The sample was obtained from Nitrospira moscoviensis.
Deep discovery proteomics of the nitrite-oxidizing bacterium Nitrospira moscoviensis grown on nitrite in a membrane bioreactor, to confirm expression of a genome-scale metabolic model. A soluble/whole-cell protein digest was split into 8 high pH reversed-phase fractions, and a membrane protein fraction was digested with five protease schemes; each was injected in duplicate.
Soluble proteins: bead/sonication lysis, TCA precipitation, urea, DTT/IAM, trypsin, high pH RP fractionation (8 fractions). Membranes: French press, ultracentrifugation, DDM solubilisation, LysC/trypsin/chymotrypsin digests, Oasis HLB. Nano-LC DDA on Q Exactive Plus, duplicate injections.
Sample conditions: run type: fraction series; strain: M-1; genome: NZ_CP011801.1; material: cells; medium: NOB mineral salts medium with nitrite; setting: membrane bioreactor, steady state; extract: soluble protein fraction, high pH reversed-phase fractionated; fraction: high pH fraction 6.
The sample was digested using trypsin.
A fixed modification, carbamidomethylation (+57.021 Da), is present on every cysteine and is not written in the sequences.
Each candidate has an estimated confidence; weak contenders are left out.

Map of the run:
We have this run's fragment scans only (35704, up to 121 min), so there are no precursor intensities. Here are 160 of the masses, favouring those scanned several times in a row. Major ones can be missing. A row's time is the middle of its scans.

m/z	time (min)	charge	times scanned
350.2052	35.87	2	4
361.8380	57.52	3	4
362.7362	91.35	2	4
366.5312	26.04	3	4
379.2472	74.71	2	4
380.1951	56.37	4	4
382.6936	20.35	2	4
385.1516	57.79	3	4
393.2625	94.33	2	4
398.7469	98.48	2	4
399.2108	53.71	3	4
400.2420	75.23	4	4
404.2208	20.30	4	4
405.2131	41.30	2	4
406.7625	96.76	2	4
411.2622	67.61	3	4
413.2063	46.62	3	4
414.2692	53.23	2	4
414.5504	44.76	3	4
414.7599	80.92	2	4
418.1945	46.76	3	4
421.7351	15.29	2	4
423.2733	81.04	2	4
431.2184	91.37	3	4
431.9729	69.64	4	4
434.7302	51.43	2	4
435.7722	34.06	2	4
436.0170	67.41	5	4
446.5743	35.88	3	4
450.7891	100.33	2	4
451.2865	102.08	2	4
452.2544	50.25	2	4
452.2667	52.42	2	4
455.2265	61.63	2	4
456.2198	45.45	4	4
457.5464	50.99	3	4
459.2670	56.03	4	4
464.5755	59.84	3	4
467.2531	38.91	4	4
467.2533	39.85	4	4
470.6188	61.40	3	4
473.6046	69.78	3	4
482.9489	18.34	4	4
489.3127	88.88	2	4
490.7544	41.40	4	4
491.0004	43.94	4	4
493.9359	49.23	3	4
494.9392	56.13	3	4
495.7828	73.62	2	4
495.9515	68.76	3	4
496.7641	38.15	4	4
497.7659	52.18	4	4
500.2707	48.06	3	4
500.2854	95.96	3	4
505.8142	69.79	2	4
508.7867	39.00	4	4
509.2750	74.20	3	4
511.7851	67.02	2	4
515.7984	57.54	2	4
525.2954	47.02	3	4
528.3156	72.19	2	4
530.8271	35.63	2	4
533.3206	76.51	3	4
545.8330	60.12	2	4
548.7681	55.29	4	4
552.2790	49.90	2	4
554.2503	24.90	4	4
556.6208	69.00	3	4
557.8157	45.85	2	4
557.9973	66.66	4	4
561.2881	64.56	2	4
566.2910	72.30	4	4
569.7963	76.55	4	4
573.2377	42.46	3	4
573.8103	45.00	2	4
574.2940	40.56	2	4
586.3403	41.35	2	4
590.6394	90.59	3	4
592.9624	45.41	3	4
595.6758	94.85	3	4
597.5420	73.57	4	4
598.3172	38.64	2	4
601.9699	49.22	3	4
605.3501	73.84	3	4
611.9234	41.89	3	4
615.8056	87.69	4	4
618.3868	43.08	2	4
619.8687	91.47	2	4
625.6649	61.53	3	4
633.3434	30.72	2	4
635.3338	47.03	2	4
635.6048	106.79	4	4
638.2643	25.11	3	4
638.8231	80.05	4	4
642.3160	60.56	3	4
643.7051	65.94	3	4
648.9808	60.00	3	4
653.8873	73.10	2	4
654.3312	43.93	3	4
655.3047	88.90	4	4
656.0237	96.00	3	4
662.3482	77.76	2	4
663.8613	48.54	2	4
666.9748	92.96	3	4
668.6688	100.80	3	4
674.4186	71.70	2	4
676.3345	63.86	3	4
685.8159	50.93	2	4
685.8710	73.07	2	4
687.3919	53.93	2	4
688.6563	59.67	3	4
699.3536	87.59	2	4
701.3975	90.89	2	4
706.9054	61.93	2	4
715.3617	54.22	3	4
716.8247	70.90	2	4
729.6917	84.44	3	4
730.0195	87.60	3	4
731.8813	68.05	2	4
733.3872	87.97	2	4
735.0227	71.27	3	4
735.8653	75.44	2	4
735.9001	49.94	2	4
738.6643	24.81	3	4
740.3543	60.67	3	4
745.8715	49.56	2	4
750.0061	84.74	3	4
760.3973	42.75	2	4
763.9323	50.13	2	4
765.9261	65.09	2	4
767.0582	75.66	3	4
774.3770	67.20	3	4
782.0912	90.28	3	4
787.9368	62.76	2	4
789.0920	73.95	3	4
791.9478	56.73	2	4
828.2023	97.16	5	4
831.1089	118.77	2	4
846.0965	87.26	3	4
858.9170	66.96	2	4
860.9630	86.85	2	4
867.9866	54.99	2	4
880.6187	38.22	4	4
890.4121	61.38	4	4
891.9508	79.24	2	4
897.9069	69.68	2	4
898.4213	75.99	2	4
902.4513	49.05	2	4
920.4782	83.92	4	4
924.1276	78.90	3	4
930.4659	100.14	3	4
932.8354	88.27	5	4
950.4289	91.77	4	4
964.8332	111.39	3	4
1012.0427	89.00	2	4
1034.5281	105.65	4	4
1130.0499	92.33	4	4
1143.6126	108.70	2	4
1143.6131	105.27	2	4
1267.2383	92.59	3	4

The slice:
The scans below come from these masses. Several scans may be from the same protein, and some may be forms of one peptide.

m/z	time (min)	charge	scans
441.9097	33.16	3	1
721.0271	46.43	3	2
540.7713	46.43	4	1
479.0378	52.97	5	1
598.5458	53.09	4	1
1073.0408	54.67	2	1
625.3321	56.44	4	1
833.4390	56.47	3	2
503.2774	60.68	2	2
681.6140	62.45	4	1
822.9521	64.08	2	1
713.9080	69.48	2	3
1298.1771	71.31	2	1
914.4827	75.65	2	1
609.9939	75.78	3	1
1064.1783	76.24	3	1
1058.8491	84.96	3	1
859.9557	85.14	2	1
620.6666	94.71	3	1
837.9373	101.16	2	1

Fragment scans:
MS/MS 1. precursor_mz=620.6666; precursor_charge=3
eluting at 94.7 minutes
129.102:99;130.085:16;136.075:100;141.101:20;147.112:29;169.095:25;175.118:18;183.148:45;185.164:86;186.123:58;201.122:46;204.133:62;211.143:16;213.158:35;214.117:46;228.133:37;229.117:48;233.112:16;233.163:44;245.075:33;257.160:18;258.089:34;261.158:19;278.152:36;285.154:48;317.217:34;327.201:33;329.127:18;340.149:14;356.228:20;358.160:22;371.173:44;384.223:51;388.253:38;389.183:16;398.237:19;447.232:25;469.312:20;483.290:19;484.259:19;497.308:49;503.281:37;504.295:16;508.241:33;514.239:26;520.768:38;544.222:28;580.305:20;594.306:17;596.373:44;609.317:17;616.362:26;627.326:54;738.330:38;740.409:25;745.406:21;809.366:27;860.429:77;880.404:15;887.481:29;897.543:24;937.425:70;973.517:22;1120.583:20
Fragment ions:
129.102 → y1-H2O
130.085 → y1-NH3
147.112 → y1
169.095 → b2-NH3
186.123 → b2
204.133 → y2
257.160 → b3
317.217 → y3
329.127 → int(APC)
340.149 → int(IDE-H2O)
358.160 → int(IDE)
371.173 → int(PCI)
388.253 → y4
484.259 → int(PCII)
503.281 → y5
514.239 → b5
609.317 → b6-H2O
616.362 → y6
627.326 → b6
740.409 → b7
745.406 → y7
860.429 → y8
887.481 → b8
973.517 → y9
1120.583 → y10
Candidate: GKAPCIIFIDELDALGK
Posterior probability: 0.99
Other possibilities: none in contention
From: ATP-dependent zinc metalloprotease FtsH (ftsH, A0A0K2GHB2)
Apparently also in the isolation window: IVGGVAVINVGAATETEMK/3 at m/z 620.33, with b2 213.158, y2 278.152, b4 327.201, b6 497.308, y4 508.241, b7 596.373, y6 738.330, y7 809.366, y8 880.404, y9 937.425

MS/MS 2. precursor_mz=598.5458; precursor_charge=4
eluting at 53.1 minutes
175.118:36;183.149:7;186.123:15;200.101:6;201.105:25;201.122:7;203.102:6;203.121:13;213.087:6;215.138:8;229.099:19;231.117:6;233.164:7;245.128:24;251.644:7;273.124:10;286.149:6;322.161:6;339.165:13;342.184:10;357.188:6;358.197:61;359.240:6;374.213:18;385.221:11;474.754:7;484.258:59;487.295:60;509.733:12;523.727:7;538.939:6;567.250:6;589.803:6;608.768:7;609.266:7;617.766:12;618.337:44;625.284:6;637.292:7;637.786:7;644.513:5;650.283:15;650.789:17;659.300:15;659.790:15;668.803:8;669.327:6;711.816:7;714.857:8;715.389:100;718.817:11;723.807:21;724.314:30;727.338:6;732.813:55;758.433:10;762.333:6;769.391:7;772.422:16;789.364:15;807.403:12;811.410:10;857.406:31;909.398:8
Fragment ions:
175.118 → y1
200.101 → int(AQ)
201.105 → int(PM-CO)
203.102 → int(TT)
203.121 → a2
229.099 → int(PM)
231.117 → b2
286.149 → y2-NH3
342.184 → int(PML)
357.188 → y3-NH3
358.197 → y6++
374.213 → y3
487.295 → y4
523.727 → b8++
567.250 → b9++
608.768 → b10-H2O++
609.266 → b10-NH3++
617.766 → b10++
618.337 → y5
625.284 → b5
659.300 → b11-H2O++
659.790 → b11-NH3++
715.389 → y6
723.807 → b12-H2O++
724.314 → b12-NH3++
732.813 → b12++
762.333 → b6
789.364 → b13++
909.398 → b7
Candidate: VMEQHHFHSTTELVPMLAQR
Posterior probability: 0.99
Other possibilities: none in contention
From: HTH cro/C1-type domain-containing protein (NITMOv2_3106, A0A0K2GEX3)

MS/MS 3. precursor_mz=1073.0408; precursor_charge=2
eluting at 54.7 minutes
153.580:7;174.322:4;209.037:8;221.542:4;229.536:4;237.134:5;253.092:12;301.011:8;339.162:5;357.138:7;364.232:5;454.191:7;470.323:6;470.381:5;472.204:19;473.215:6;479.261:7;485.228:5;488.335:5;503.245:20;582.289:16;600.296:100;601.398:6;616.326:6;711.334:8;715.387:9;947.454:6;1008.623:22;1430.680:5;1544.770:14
Fragment ions:
237.134 → int(HV)
253.092 → int(HD)
357.138 → int(PGSD)
364.232 → b3
454.191 → int(PPGSD)
479.261 → b4
485.228 → y5-H2O
503.245 → y5
582.289 → y6-H2O
600.296 → y6
616.326 → b5
711.334 → y7-H2O
715.387 → b6
1544.770 → b13
Candidate: LLHDHVTMLQNIEPPGSDK with an M+1 precursor
Posterior probability: 0.90
Other possibilities: none in contention
From: Uncharacterized protein (NITMOv2_0683, A0A0K2G8D9)

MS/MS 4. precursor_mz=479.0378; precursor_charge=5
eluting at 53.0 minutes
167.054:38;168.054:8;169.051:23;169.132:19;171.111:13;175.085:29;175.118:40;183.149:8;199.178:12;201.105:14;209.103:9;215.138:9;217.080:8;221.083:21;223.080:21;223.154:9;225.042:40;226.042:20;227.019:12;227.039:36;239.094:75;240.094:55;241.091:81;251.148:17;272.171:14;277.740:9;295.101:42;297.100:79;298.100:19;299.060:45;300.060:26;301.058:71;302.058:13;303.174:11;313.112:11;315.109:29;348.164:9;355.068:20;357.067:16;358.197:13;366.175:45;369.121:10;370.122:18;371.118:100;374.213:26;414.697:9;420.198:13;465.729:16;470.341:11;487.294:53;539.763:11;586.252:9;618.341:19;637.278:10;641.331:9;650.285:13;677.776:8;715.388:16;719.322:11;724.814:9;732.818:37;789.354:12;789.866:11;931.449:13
Same neutral mass as scan 2, at another charge and at about the same time. The peaks in common include scan 2's b12++, b13++, y1, y3, y4, y5, y6 and y6++.
Fragment ions:
175.118 → y1
303.174 → y2
358.197 → y6++
374.213 → y3
487.294 → y4
618.341 → y5
715.388 → y6
732.818 → b12++
789.354 → b13++
Candidate: VMEQHHFHSTTELVPMLAQR
Posterior probability: 0.90
Other possibilities: none in contention
From: HTH cro/C1-type domain-containing protein (NITMOv2_3106, A0A0K2GEX3)

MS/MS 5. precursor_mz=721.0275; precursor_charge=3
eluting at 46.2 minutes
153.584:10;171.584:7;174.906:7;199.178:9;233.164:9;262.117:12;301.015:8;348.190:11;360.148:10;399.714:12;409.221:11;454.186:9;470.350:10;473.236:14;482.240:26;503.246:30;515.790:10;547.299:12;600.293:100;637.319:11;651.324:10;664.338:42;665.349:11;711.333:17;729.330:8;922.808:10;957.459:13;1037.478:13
Fragment ions:
199.178 → a2
399.714 → b7-H2O++
473.236 → b8-H2O++
482.240 → b8++
503.246 → y5
600.293 → y6
651.324 → b11-NH3++
711.333 → y7-H2O
729.330 → y7
Candidate: LLHDHVTM[+15.9949]LQNIEPPGSDK with an M+1 precursor
Posterior probability: 0.55
Other possibilities: none in contention
From: Uncharacterized protein (NITMOv2_0683, A0A0K2G8D9), if the peptide is right

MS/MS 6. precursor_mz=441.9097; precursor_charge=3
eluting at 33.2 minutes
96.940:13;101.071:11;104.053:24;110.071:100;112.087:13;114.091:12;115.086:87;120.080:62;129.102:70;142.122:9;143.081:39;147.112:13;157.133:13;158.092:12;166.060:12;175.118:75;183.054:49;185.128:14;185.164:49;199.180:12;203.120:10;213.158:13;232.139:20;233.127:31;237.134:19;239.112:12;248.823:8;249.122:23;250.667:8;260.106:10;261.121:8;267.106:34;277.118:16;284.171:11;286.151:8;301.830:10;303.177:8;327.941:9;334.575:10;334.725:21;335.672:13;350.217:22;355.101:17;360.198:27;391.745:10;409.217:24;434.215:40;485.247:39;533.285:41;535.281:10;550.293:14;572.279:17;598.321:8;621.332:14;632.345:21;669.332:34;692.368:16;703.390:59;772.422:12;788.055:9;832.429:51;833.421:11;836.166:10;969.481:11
Fragment ions:
101.071 → imm Q
104.053 → imm M
110.071 → imm H
112.087 → imm R-NH3
115.086 → a2
143.081 → b2
157.133 → int(AL-CO)
158.092 → y1-NH3
175.118 → y1
185.128 → int(AL)
185.164 → int(LV-CO)
213.158 → int(LV)
237.134 → int(VH)
239.112 → int(HE-CO)
260.106 → int(MQ)
267.106 → int(HE)
286.151 → y2-NH3
303.177 → y2
350.217 → int(LVH)
434.215 → y3
485.247 → y8++
533.285 → y4
621.332 → b6
632.345 → y5
692.368 → b7
703.390 → y6
832.429 → y7
969.481 → y8
Candidate: AALVHEAVVMQR
Posterior probability: 0.99
Other possibilities: none in contention
From: Large ribosomal subunit protein uL4 (rplD, A0A0K2G9L7)

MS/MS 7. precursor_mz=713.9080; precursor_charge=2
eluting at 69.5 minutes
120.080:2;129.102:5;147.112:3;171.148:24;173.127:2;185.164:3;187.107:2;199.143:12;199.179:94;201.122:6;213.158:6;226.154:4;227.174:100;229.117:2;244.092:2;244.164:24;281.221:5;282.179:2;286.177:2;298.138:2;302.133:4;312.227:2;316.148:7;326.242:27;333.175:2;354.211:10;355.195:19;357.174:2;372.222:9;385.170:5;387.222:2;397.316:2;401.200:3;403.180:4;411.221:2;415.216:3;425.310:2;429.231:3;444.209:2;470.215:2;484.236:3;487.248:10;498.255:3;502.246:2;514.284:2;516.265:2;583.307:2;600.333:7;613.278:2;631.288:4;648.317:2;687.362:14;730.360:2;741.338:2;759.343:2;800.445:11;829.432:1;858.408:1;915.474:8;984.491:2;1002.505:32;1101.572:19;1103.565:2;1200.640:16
Fragment ions:
129.102 → y1-H2O
147.112 → y1
171.148 → int(VV-CO)
173.127 → int(LS-CO)
185.164 → int(IV-CO)
187.107 → int(VS)
199.143 → int(VV)
199.179 → a2
201.122 → int(LS)
213.158 → int(IV)
226.154 → y2-H2O
227.174 → b2
229.117 → int(DL)
244.092 → int(DQ)
244.164 → y2
298.138 → int(SDL-H2O)
302.133 → int(VSD)
312.227 → int(IVV)
316.148 → int(SDL)
326.242 → b3
354.211 → y3-H2O
355.195 → y3-NH3
357.174 → int(LDQ)
372.222 → y3
397.316 → a4
401.200 → int(VVSD)
403.180 → int(SDLS)
415.216 → int(VSDL)
425.310 → b4
429.231 → int(DLSL)
444.209 → int(SLDQ)
487.248 → y4
583.307 → y5-NH3
600.333 → y5
687.362 → y6
800.445 → y7
915.474 → y8
984.491 → y9-H2O
1002.505 → y9
1101.572 → y10
1200.640 → y11
Candidate: LIVVSDLSLDQPK
Posterior probability: 0.99
Other possibilities: none in contention
From: Large ribosomal subunit protein uL4 (rplD, A0A0K2G9L7)

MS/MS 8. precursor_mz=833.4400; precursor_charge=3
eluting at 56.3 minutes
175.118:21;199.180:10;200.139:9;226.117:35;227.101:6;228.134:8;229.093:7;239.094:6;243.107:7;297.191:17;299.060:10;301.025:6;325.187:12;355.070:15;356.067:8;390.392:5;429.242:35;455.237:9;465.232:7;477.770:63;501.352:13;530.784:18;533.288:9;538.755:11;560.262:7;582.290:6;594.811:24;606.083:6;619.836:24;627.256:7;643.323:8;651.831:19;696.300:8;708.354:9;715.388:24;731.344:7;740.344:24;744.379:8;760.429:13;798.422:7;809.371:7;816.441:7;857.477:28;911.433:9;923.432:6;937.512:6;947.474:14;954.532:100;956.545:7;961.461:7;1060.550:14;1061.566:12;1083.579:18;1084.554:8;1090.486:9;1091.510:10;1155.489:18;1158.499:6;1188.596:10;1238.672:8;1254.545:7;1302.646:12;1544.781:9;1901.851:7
Fragment ions:
175.118 → y1
199.180 → a2
200.139 → int(NI-CO)
227.101 → int(EP)
228.134 → int(NI)
243.107 → int(QN)
429.242 → y8++
465.232 → b8-H2O++
477.770 → y9++
501.352 → y4
530.784 → b9++
533.288 → y10-H2O++
594.811 → b10++
643.323 → b11-NH3++
651.831 → b11++
715.388 → b6
760.429 → y7
798.422 → b7-H2O
816.441 → b7
857.477 → y8
937.512 → y9-NH3
947.474 → b8
954.532 → y9
1060.550 → b9
1083.579 → y10
1188.596 → b10
1302.646 → b11
1544.781 → b13
Candidate: LLHDHVTMLQNIEPPGSDKVVR
Posterior probability: 0.99
Other possibilities: none in contention
From: Uncharacterized protein (NITMOv2_0683, A0A0K2G8D9)

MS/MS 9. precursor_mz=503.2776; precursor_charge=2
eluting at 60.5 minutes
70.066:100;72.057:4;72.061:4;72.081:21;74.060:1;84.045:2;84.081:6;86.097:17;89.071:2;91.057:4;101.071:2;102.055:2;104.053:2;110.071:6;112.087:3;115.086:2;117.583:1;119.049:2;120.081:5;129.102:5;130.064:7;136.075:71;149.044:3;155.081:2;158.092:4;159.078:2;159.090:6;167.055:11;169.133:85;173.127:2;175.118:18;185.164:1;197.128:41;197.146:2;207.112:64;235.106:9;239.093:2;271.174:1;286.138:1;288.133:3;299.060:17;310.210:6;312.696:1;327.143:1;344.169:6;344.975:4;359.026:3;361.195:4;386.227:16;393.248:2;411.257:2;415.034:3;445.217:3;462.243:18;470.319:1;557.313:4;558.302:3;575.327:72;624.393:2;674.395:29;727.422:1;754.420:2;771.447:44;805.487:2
Fragment ions:
70.066 → imm P
72.081 → imm V
74.060 → imm T
86.097 → imm L/I
112.087 → imm R-NH3
136.075 → imm Y
158.092 → y1-NH3
159.090 → imm W
169.133 → int(PV-CO)
175.118 → y1
197.128 → int(PV)
207.112 → a2
235.106 → b2
288.133 → int(TW)
310.210 → int(PVL)
344.169 → y2-NH3
361.195 → y2
386.227 → y6++
411.257 → int(PVLT)
445.217 → y3-NH3
462.243 → y3
557.313 → y4-H2O
558.302 → y4-NH3
575.327 → y4
674.395 → y5
754.420 → y6-NH3
771.447 → y6
Candidate: AYPVLTWR
Posterior probability: 0.99
Other possibilities: none in contention
From: DUF3047 domain-containing protein (NITMOv2_3649, A0A0K2GGH3)

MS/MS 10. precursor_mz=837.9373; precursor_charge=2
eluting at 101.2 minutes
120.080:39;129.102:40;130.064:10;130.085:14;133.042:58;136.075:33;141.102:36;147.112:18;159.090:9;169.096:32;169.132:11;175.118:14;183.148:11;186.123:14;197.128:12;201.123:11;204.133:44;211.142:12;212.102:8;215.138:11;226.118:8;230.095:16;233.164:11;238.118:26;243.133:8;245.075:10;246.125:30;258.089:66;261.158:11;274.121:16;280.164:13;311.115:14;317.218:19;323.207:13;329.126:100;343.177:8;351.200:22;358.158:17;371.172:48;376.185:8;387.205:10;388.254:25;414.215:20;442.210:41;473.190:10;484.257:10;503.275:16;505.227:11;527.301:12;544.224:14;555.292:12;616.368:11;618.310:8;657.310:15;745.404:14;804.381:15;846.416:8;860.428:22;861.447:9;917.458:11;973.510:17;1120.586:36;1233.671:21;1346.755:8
Relative to scan 1, the neutral mass is about 185.12 Da lighter. Shared peaks include scan 1's y3, y4, y5, y6, y7, y8, y9 and y10. Moved by the same mass: that scan's b5 to 329.126 (b3 here), b6 to 442.210 (b4 here), b7 to 555.292 (b5 here).
Fragment ions:
120.080 → imm F
129.102 → y1-H2O
130.085 → y1-NH3
133.042 → imm C(cam)
141.102 → a2
147.112 → y1
169.096 → b2
186.123 → y2-H2O
204.133 → y2
215.138 → int(EL-CO)
230.095 → int(PC-CO)
233.164 → int(IF-CO)
243.133 → int(EL)
245.075 → int(DE)
246.125 → int(CI-CO)
258.089 → int(PC)
261.158 → int(IF)
274.121 → int(CI)
311.115 → b3-H2O
317.218 → y3
329.126 → b3
358.158 → int(IDE)
371.172 → int(PCI)
376.185 → int(FID)
387.205 → int(CII)
388.254 → y4
414.215 → a4
442.210 → b4
484.257 → int(PCII)
503.275 → y5
505.227 → int(FIDE)
527.301 → a5
555.292 → b5
616.368 → y6
745.404 → y7
860.428 → y8
973.510 → y9
1120.586 → y10
1233.671 → y11
1346.755 → y12
Candidate: APCIIFIDELDALGK
Posterior probability: 0.99
Other possibilities: none in contention
From: ATP-dependent zinc metalloprotease FtsH (ftsH, A0A0K2GHB2)

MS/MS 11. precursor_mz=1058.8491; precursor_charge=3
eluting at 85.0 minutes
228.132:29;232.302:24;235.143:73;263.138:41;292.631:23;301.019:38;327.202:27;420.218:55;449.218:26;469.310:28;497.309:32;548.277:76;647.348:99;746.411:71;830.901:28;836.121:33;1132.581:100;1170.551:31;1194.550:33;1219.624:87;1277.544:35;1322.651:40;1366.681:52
Fragment ions:
228.132 → int(VQ)
235.143 → a2
263.138 → b2
327.202 → int(TKP)
420.218 → y4
449.218 → b3
548.277 → y5
647.348 → y6
746.411 → y7
830.901 → b16-NH3++
1132.581 → y11
1219.624 → y12
1366.681 → y13
Candidate: YVWSATKPEGTLTEGGMFSGSEIVVQSGTR
Posterior probability: 0.90
Other possibilities: none in contention
From: DUF3047 domain-containing protein (NITMOv2_3649, A0A0K2GGH3)

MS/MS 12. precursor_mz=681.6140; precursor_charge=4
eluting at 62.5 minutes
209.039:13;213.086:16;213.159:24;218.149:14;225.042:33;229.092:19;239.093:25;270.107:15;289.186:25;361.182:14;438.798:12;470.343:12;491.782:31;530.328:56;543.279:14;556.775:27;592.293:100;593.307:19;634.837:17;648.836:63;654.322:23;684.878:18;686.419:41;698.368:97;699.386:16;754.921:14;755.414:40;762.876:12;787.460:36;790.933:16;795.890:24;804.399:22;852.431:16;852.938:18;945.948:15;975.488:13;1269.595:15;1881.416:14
Fragment ions:
213.159 → int(LV)
218.149 → y2
289.186 → y3
530.328 → y5
556.775 → b11++
592.293 → b12++
648.836 → b13++
686.419 → y7
698.368 → b14++
754.921 → b15++
787.460 → y8
975.488 → b10
Candidate: KALAQFSGGDHALVIAGDGQTGVLQAAK
Posterior probability: 0.90
Other possibilities: none in contention
From: Large ribosomal subunit protein uL4 (rplD, A0A0K2G9L7)

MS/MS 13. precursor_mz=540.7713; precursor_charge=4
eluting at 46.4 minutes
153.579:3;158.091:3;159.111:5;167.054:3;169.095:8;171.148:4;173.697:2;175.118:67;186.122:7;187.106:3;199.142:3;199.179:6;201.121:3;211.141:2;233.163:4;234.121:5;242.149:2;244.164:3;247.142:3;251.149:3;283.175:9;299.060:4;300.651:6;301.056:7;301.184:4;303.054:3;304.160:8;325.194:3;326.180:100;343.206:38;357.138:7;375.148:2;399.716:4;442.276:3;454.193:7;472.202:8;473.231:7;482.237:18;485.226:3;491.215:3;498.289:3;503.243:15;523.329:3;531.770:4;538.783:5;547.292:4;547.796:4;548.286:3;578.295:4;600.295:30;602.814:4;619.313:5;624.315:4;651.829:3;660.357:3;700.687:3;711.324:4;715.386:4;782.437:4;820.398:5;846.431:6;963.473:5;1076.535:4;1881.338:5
Fragment ions:
199.179 → a2
300.651 → y6++
357.138 → int(PGSD)
399.716 → b7-H2O++
454.193 → int(PPGSD)
473.231 → b8-H2O++
482.237 → b8++
485.226 → y5-H2O
503.243 → y5
538.783 → b9++
600.295 → y6
602.814 → b10++
711.324 → y7-H2O
715.386 → b6
963.473 → b8
1076.535 → b9
Candidate: LLHDHVTM[+15.9949]LQNIEPPGSDK
Posterior probability: 0.90
Other possibilities: none in contention
From: Uncharacterized protein (NITMOv2_0683, A0A0K2G8D9)

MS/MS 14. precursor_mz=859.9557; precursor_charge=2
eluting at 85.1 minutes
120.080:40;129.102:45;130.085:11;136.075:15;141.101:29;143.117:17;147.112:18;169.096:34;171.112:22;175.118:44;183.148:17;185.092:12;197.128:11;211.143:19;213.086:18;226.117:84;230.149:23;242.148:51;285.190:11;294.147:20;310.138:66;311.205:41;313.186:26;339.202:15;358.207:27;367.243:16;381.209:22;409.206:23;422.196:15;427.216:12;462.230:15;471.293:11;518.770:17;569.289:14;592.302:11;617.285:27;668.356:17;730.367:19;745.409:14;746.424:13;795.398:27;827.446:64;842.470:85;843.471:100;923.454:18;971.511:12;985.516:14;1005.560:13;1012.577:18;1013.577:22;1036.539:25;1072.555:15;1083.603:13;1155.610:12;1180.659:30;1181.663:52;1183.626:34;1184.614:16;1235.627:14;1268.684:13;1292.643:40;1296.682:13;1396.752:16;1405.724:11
Fragment ions:
136.075 → imm Y
143.117 → a2
171.112 → b2
175.118 → y1
242.148 → b3
285.190 → a4
313.186 → b4
339.202 → int(QLP)
617.285 → y5
730.367 → y6
842.470 → b9-H2O
843.471 → b9-H2O isotope
971.511 → y8
1072.555 → y9
1180.659 → b12-H2O
1181.663 → b12-H2O isotope
1235.627 → y10
1292.643 → y11
1405.724 → y12
Candidate: GIAALGYTLQLPTEDR with an M+1 precursor
Posterior probability: 0.99
Other possibilities: none in contention
From: ATP-dependent zinc metalloprotease FtsH (ftsH, A0A0K2GHB2)

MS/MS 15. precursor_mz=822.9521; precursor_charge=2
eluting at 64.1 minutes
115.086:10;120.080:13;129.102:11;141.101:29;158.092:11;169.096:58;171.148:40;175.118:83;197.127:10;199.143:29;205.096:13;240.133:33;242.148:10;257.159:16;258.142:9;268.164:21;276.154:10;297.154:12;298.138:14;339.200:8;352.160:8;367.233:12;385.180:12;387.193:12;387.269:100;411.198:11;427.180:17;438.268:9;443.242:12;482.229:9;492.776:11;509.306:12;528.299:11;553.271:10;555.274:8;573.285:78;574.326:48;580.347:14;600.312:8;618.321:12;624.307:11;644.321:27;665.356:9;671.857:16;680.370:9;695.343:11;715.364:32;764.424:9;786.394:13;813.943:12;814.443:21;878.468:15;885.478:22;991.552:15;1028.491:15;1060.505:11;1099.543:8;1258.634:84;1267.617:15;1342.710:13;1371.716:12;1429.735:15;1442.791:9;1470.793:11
Fragment ions:
158.092 → y1-NH3
171.148 → a2
175.118 → y1
199.143 → b2
257.159 → y2-NH3
268.164 → b3-H2O
387.269 → y3
574.326 → y9++
665.356 → y5
671.857 → y11-NH3++
680.370 → y11++
715.364 → y12-NH3++
764.424 → y6
813.943 → p-H2O++
814.443 → p-NH3++
878.468 → y7
991.552 → y8
1258.634 → b11
1342.710 → y11-NH3
1371.716 → b12
1429.735 → y12-NH3
1442.791 → a13
1470.793 → b13
Candidate: VVSPDRLNVYDIVR
Posterior probability: 0.99
Other possibilities: none in contention
From: Large ribosomal subunit protein uL4 (rplD, A0A0K2G9L7)
Apparently also in the isolation window: FGVTAAAPVAVAAAPAAGGGAAAAPAEEK/3 at m/z 822.10, with b2 205.096, y2 276.154, y5 573.285, b7 618.321, y6 644.321, y8 786.394, b10 885.478, y12 1028.491, y15 1267.617

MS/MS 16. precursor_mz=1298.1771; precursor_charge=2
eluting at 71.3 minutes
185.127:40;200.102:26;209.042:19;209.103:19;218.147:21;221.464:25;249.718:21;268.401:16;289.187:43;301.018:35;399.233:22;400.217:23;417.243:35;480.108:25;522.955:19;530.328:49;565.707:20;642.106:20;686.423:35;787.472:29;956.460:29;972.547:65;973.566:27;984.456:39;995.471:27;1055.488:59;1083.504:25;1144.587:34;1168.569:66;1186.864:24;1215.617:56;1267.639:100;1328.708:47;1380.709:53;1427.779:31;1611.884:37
Against scan 12, the neutral mass is about 128.09 Da lighter. Recurring here: that scan's y2, y3, y5, y7 and y8.
Fragment ions:
185.127 → b2
200.102 → int(AQ)
209.103 → int(HA)
218.147 → y2
289.187 → y3
399.233 → y4-H2O
400.217 → y4-NH3
417.243 → y4
530.328 → y5
686.423 → y7
787.472 → y8
956.460 → a10
972.547 → y10
984.456 → b10
1055.488 → b11
1144.587 → y12
1168.569 → b12
1215.617 → y13
1267.639 → b13
1328.708 → y14
1380.709 → b14
1427.779 → y15
1611.884 → y17
Candidate: ALAQFSGGDHALVIAGDGQTGVLQAAK
Posterior probability: 0.99
Other possibilities: none in contention
From: Large ribosomal subunit protein uL4 (rplD, A0A0K2G9L7)

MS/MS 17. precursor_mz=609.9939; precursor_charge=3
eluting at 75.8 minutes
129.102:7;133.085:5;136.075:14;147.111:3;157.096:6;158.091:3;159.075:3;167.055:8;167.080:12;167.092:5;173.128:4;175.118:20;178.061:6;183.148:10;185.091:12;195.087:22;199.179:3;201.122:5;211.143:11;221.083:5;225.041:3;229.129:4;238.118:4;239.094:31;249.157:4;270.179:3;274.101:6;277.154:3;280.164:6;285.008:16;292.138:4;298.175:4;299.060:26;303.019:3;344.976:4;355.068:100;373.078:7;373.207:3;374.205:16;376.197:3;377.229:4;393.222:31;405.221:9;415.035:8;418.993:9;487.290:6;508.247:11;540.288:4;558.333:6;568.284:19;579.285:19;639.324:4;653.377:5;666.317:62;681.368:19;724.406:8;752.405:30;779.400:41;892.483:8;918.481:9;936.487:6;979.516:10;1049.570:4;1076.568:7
Fragment ions:
136.075 → imm Y
157.096 → int(PS-CO)
158.091 → y1-NH3
159.075 → int(SA)
167.080 → int(PS-H2O)
167.092 → a2
173.128 → int(SI-CO)
175.118 → y1
183.148 → int(PI-CO)
185.091 → int(PS)
195.087 → b2
201.122 → int(SI)
211.143 → int(PI)
229.129 → y2-NH3
249.157 → int(IY-CO)
274.101 → int(SAD)
277.154 → int(IY)
280.164 → int(PSI-H2O)
292.138 → b3
298.175 → int(PSI)
374.205 → int(PIY)
376.197 → y3-NH3
377.229 → a4
393.222 → y3
405.221 → b4
487.290 → int(PIYI)
508.247 → y4
540.288 → a5
568.284 → b5
579.285 → y5
653.377 → a6
666.317 → y6
681.368 → b6
724.406 → a7
752.405 → b7
779.400 → y7
892.483 → y8
918.481 → b9-H2O
936.487 → b9
979.516 → y9
1049.570 → b10
1076.568 → y10
Candidate: GHPIYIAPSILSADFAR
Posterior probability: 0.99
Other possibilities: none in contention
From: Ribulose-phosphate 3-epimerase (cbbE, A0A0K2G709)

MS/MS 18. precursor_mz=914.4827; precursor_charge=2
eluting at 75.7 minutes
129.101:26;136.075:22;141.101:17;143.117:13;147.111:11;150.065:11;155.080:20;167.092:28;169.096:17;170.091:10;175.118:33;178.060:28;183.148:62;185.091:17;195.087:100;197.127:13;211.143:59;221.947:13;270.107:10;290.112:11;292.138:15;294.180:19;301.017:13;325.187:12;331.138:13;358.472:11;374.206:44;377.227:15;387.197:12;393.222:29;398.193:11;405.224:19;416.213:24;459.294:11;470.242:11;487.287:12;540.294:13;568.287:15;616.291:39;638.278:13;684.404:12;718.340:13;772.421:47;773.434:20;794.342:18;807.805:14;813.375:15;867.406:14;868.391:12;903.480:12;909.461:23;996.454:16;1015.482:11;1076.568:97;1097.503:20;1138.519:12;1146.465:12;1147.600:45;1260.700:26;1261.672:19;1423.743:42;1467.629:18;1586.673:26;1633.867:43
Same neutral mass as scan 17, in a different charge state and at about the same time. The peaks in common include that scan's b2, b3, b4, b5, y1, y3 and y10.
Fragment ions:
136.075 → imm Y
167.092 → a2
175.118 → y1
195.087 → b2
292.138 → b3
374.206 → int(PIY)
377.227 → a4
393.222 → y3
405.224 → b4
487.287 → int(PIYI)
540.294 → a5
568.287 → b5
1076.568 → y10
1147.600 → y11
1260.700 → y12
1423.743 → y13
1633.867 → y15
Candidate: GHPIYIAPSILSADFAR
Posterior probability: 0.90
Other possibilities: none in contention
From: Ribulose-phosphate 3-epimerase (cbbE, A0A0K2G709)
Apparently also in the isolation window: TTVSTAHDITFVPGDTTECFNLGTR/3 at m/z 914.10, with b8 813.375, y7 867.406, y8 996.454, y9 1097.503

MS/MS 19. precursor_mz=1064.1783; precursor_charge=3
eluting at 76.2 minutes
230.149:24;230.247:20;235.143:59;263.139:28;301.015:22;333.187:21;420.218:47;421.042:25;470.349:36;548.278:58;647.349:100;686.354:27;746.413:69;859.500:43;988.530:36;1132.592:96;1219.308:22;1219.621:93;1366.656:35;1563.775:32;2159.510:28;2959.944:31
Against scan 11, the neutral mass is about 15.99 Da heavier. Recurring here: that scan's b2, y4, y5, y6, y7, y11 and y12.
Fragment ions:
230.149 → int(TK)
235.143 → a2
263.139 → b2
333.187 → y3
420.218 → y4
548.278 → y5
647.349 → y6
746.413 → y7
859.500 → y8
988.530 → y9
1132.592 → y11
1219.621 → y12
1563.775 → b14
Candidate: YVWSATKPEGTLTEGGM[+15.9949]FSGSEIVVQSGTR
Posterior probability: 0.90
Other possibilities: none in contention
From: DUF3047 domain-containing protein (NITMOv2_3649, A0A0K2GGH3)

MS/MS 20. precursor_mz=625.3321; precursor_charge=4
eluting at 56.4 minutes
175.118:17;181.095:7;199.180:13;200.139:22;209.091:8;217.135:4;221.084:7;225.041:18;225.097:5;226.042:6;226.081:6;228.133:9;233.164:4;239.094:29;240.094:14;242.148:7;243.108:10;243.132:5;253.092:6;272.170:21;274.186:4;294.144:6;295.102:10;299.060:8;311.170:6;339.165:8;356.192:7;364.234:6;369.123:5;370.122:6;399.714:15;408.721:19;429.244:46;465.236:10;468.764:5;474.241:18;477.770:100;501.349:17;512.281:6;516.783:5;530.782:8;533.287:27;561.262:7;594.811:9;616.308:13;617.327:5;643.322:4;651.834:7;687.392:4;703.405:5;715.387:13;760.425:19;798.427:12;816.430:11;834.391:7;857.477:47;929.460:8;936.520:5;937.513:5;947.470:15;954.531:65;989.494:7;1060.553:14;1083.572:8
Same neutral mass as scan 8, at another charge and at about the same time. The peaks in common include that scan's y1, y4, y7, y8, y8++, y9, y9++ and y10.
Fragment ions:
175.118 → y1
199.180 → a2
200.139 → int(NI-CO)
225.097 → int(HD-CO)
228.133 → int(NI)
242.148 → int(LQ)
243.108 → int(QN)
243.132 → int(IE)
253.092 → int(HD)
274.186 → y2
339.165 → int(PPGS)
356.192 → int(LQN)
364.234 → b3
399.714 → b7-H2O++
408.721 → b7++
429.244 → y8++
465.236 → b8-H2O++
468.764 → y9-H2O++
474.241 → b8++
477.770 → y9++
501.349 → y4
530.782 → b9++
533.287 → y10-H2O++
594.811 → b10++
616.308 → b5
643.322 → b11-NH3++
651.834 → b11++
687.392 → a6
703.405 → y6
715.387 → b6
760.425 → y7
798.427 → b7-H2O
816.430 → b7
857.477 → y8
929.460 → b8-H2O
936.520 → y9-H2O
937.513 → y9-NH3
947.470 → b8
954.531 → y9
1060.553 → b9
1083.572 → y10
Candidate: LLHDHVTMLQNIEPPGSDKVVR
Posterior probability: 0.99
Other possibilities: none in contention
From: Uncharacterized protein (NITMOv2_0683, A0A0K2G8D9)

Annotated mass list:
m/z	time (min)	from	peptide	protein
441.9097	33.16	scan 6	AALVHEAVVMQR	rplD
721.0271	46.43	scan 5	LLHDHVTM[+15.9949]LQNIEPPGSDK with an M+1 precursor (uncertain)	Uncharacterized protein (A0A0K2G8D9), if the peptide is right
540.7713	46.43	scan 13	LLHDHVTM[+15.9949]LQNIEPPGSDK	Uncharacterized protein (A0A0K2G8D9)
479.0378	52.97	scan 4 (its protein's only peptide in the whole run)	VMEQHHFHSTTELVPMLAQR	HTH cro/C1-type domain-containing protein (A0A0K2GEX3) (rests on one peptide)
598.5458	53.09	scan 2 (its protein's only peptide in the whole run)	VMEQHHFHSTTELVPMLAQR	HTH cro/C1-type domain-containing protein (A0A0K2GEX3) (rests on one peptide)
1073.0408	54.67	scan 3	LLHDHVTMLQNIEPPGSDK with an M+1 precursor	Uncharacterized protein (A0A0K2G8D9)
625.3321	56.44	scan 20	LLHDHVTMLQNIEPPGSDKVVR	Uncharacterized protein (A0A0K2G8D9)
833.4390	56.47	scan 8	LLHDHVTMLQNIEPPGSDKVVR	Uncharacterized protein (A0A0K2G8D9)
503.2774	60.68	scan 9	AYPVLTWR	DUF3047 domain-containing protein (A0A0K2GGH3)
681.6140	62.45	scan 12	KALAQFSGGDHALVIAGDGQTGVLQAAK	rplD
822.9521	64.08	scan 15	VVSPDRLNVYDIVR	rplD
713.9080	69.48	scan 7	LIVVSDLSLDQPK	rplD
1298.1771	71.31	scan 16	ALAQFSGGDHALVIAGDGQTGVLQAAK	rplD
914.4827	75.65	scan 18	GHPIYIAPSILSADFAR	cbbE
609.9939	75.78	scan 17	GHPIYIAPSILSADFAR	cbbE
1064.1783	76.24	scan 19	YVWSATKPEGTLTEGGM[+15.9949]FSGSEIVVQSGTR	DUF3047 domain-containing protein (A0A0K2GGH3)
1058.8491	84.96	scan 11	YVWSATKPEGTLTEGGMFSGSEIVVQSGTR	DUF3047 domain-containing protein (A0A0K2GGH3)
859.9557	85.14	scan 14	GIAALGYTLQLPTEDR with an M+1 precursor	ftsH
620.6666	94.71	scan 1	GKAPCIIFIDELDALGK	ftsH
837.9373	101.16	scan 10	APCIIFIDELDALGK	ftsH

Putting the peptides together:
- Scans 1, 10 and 14: 3 peptides of ATP-dependent zinc metalloprotease FtsH (ftsH, A0A0K2GHB2). These scans cover residues 248-264 and 445-460 of its 601 residues.
- Scans 3, 8, 13 and 20: 2 peptides of Uncharacterized protein (NITMOv2_0683, A0A0K2G8D9). These scans cover residues 22-43 of its 82 residues. Scan 5 may belong here too.
- Scans 6, 7, 12, 15 and 16: 5 peptides of Large ribosomal subunit protein uL4 (rplD, A0A0K2G9L7). These scans cover residues 30-41, 123-135, 141-168 and 175-188 of its 207 residues.
- Scans 9, 11 and 19: 2 peptides of DUF3047 domain-containing protein (NITMOv2_3649, A0A0K2GGH3). These scans cover residues 96-103 and 136-165 of its 217 residues.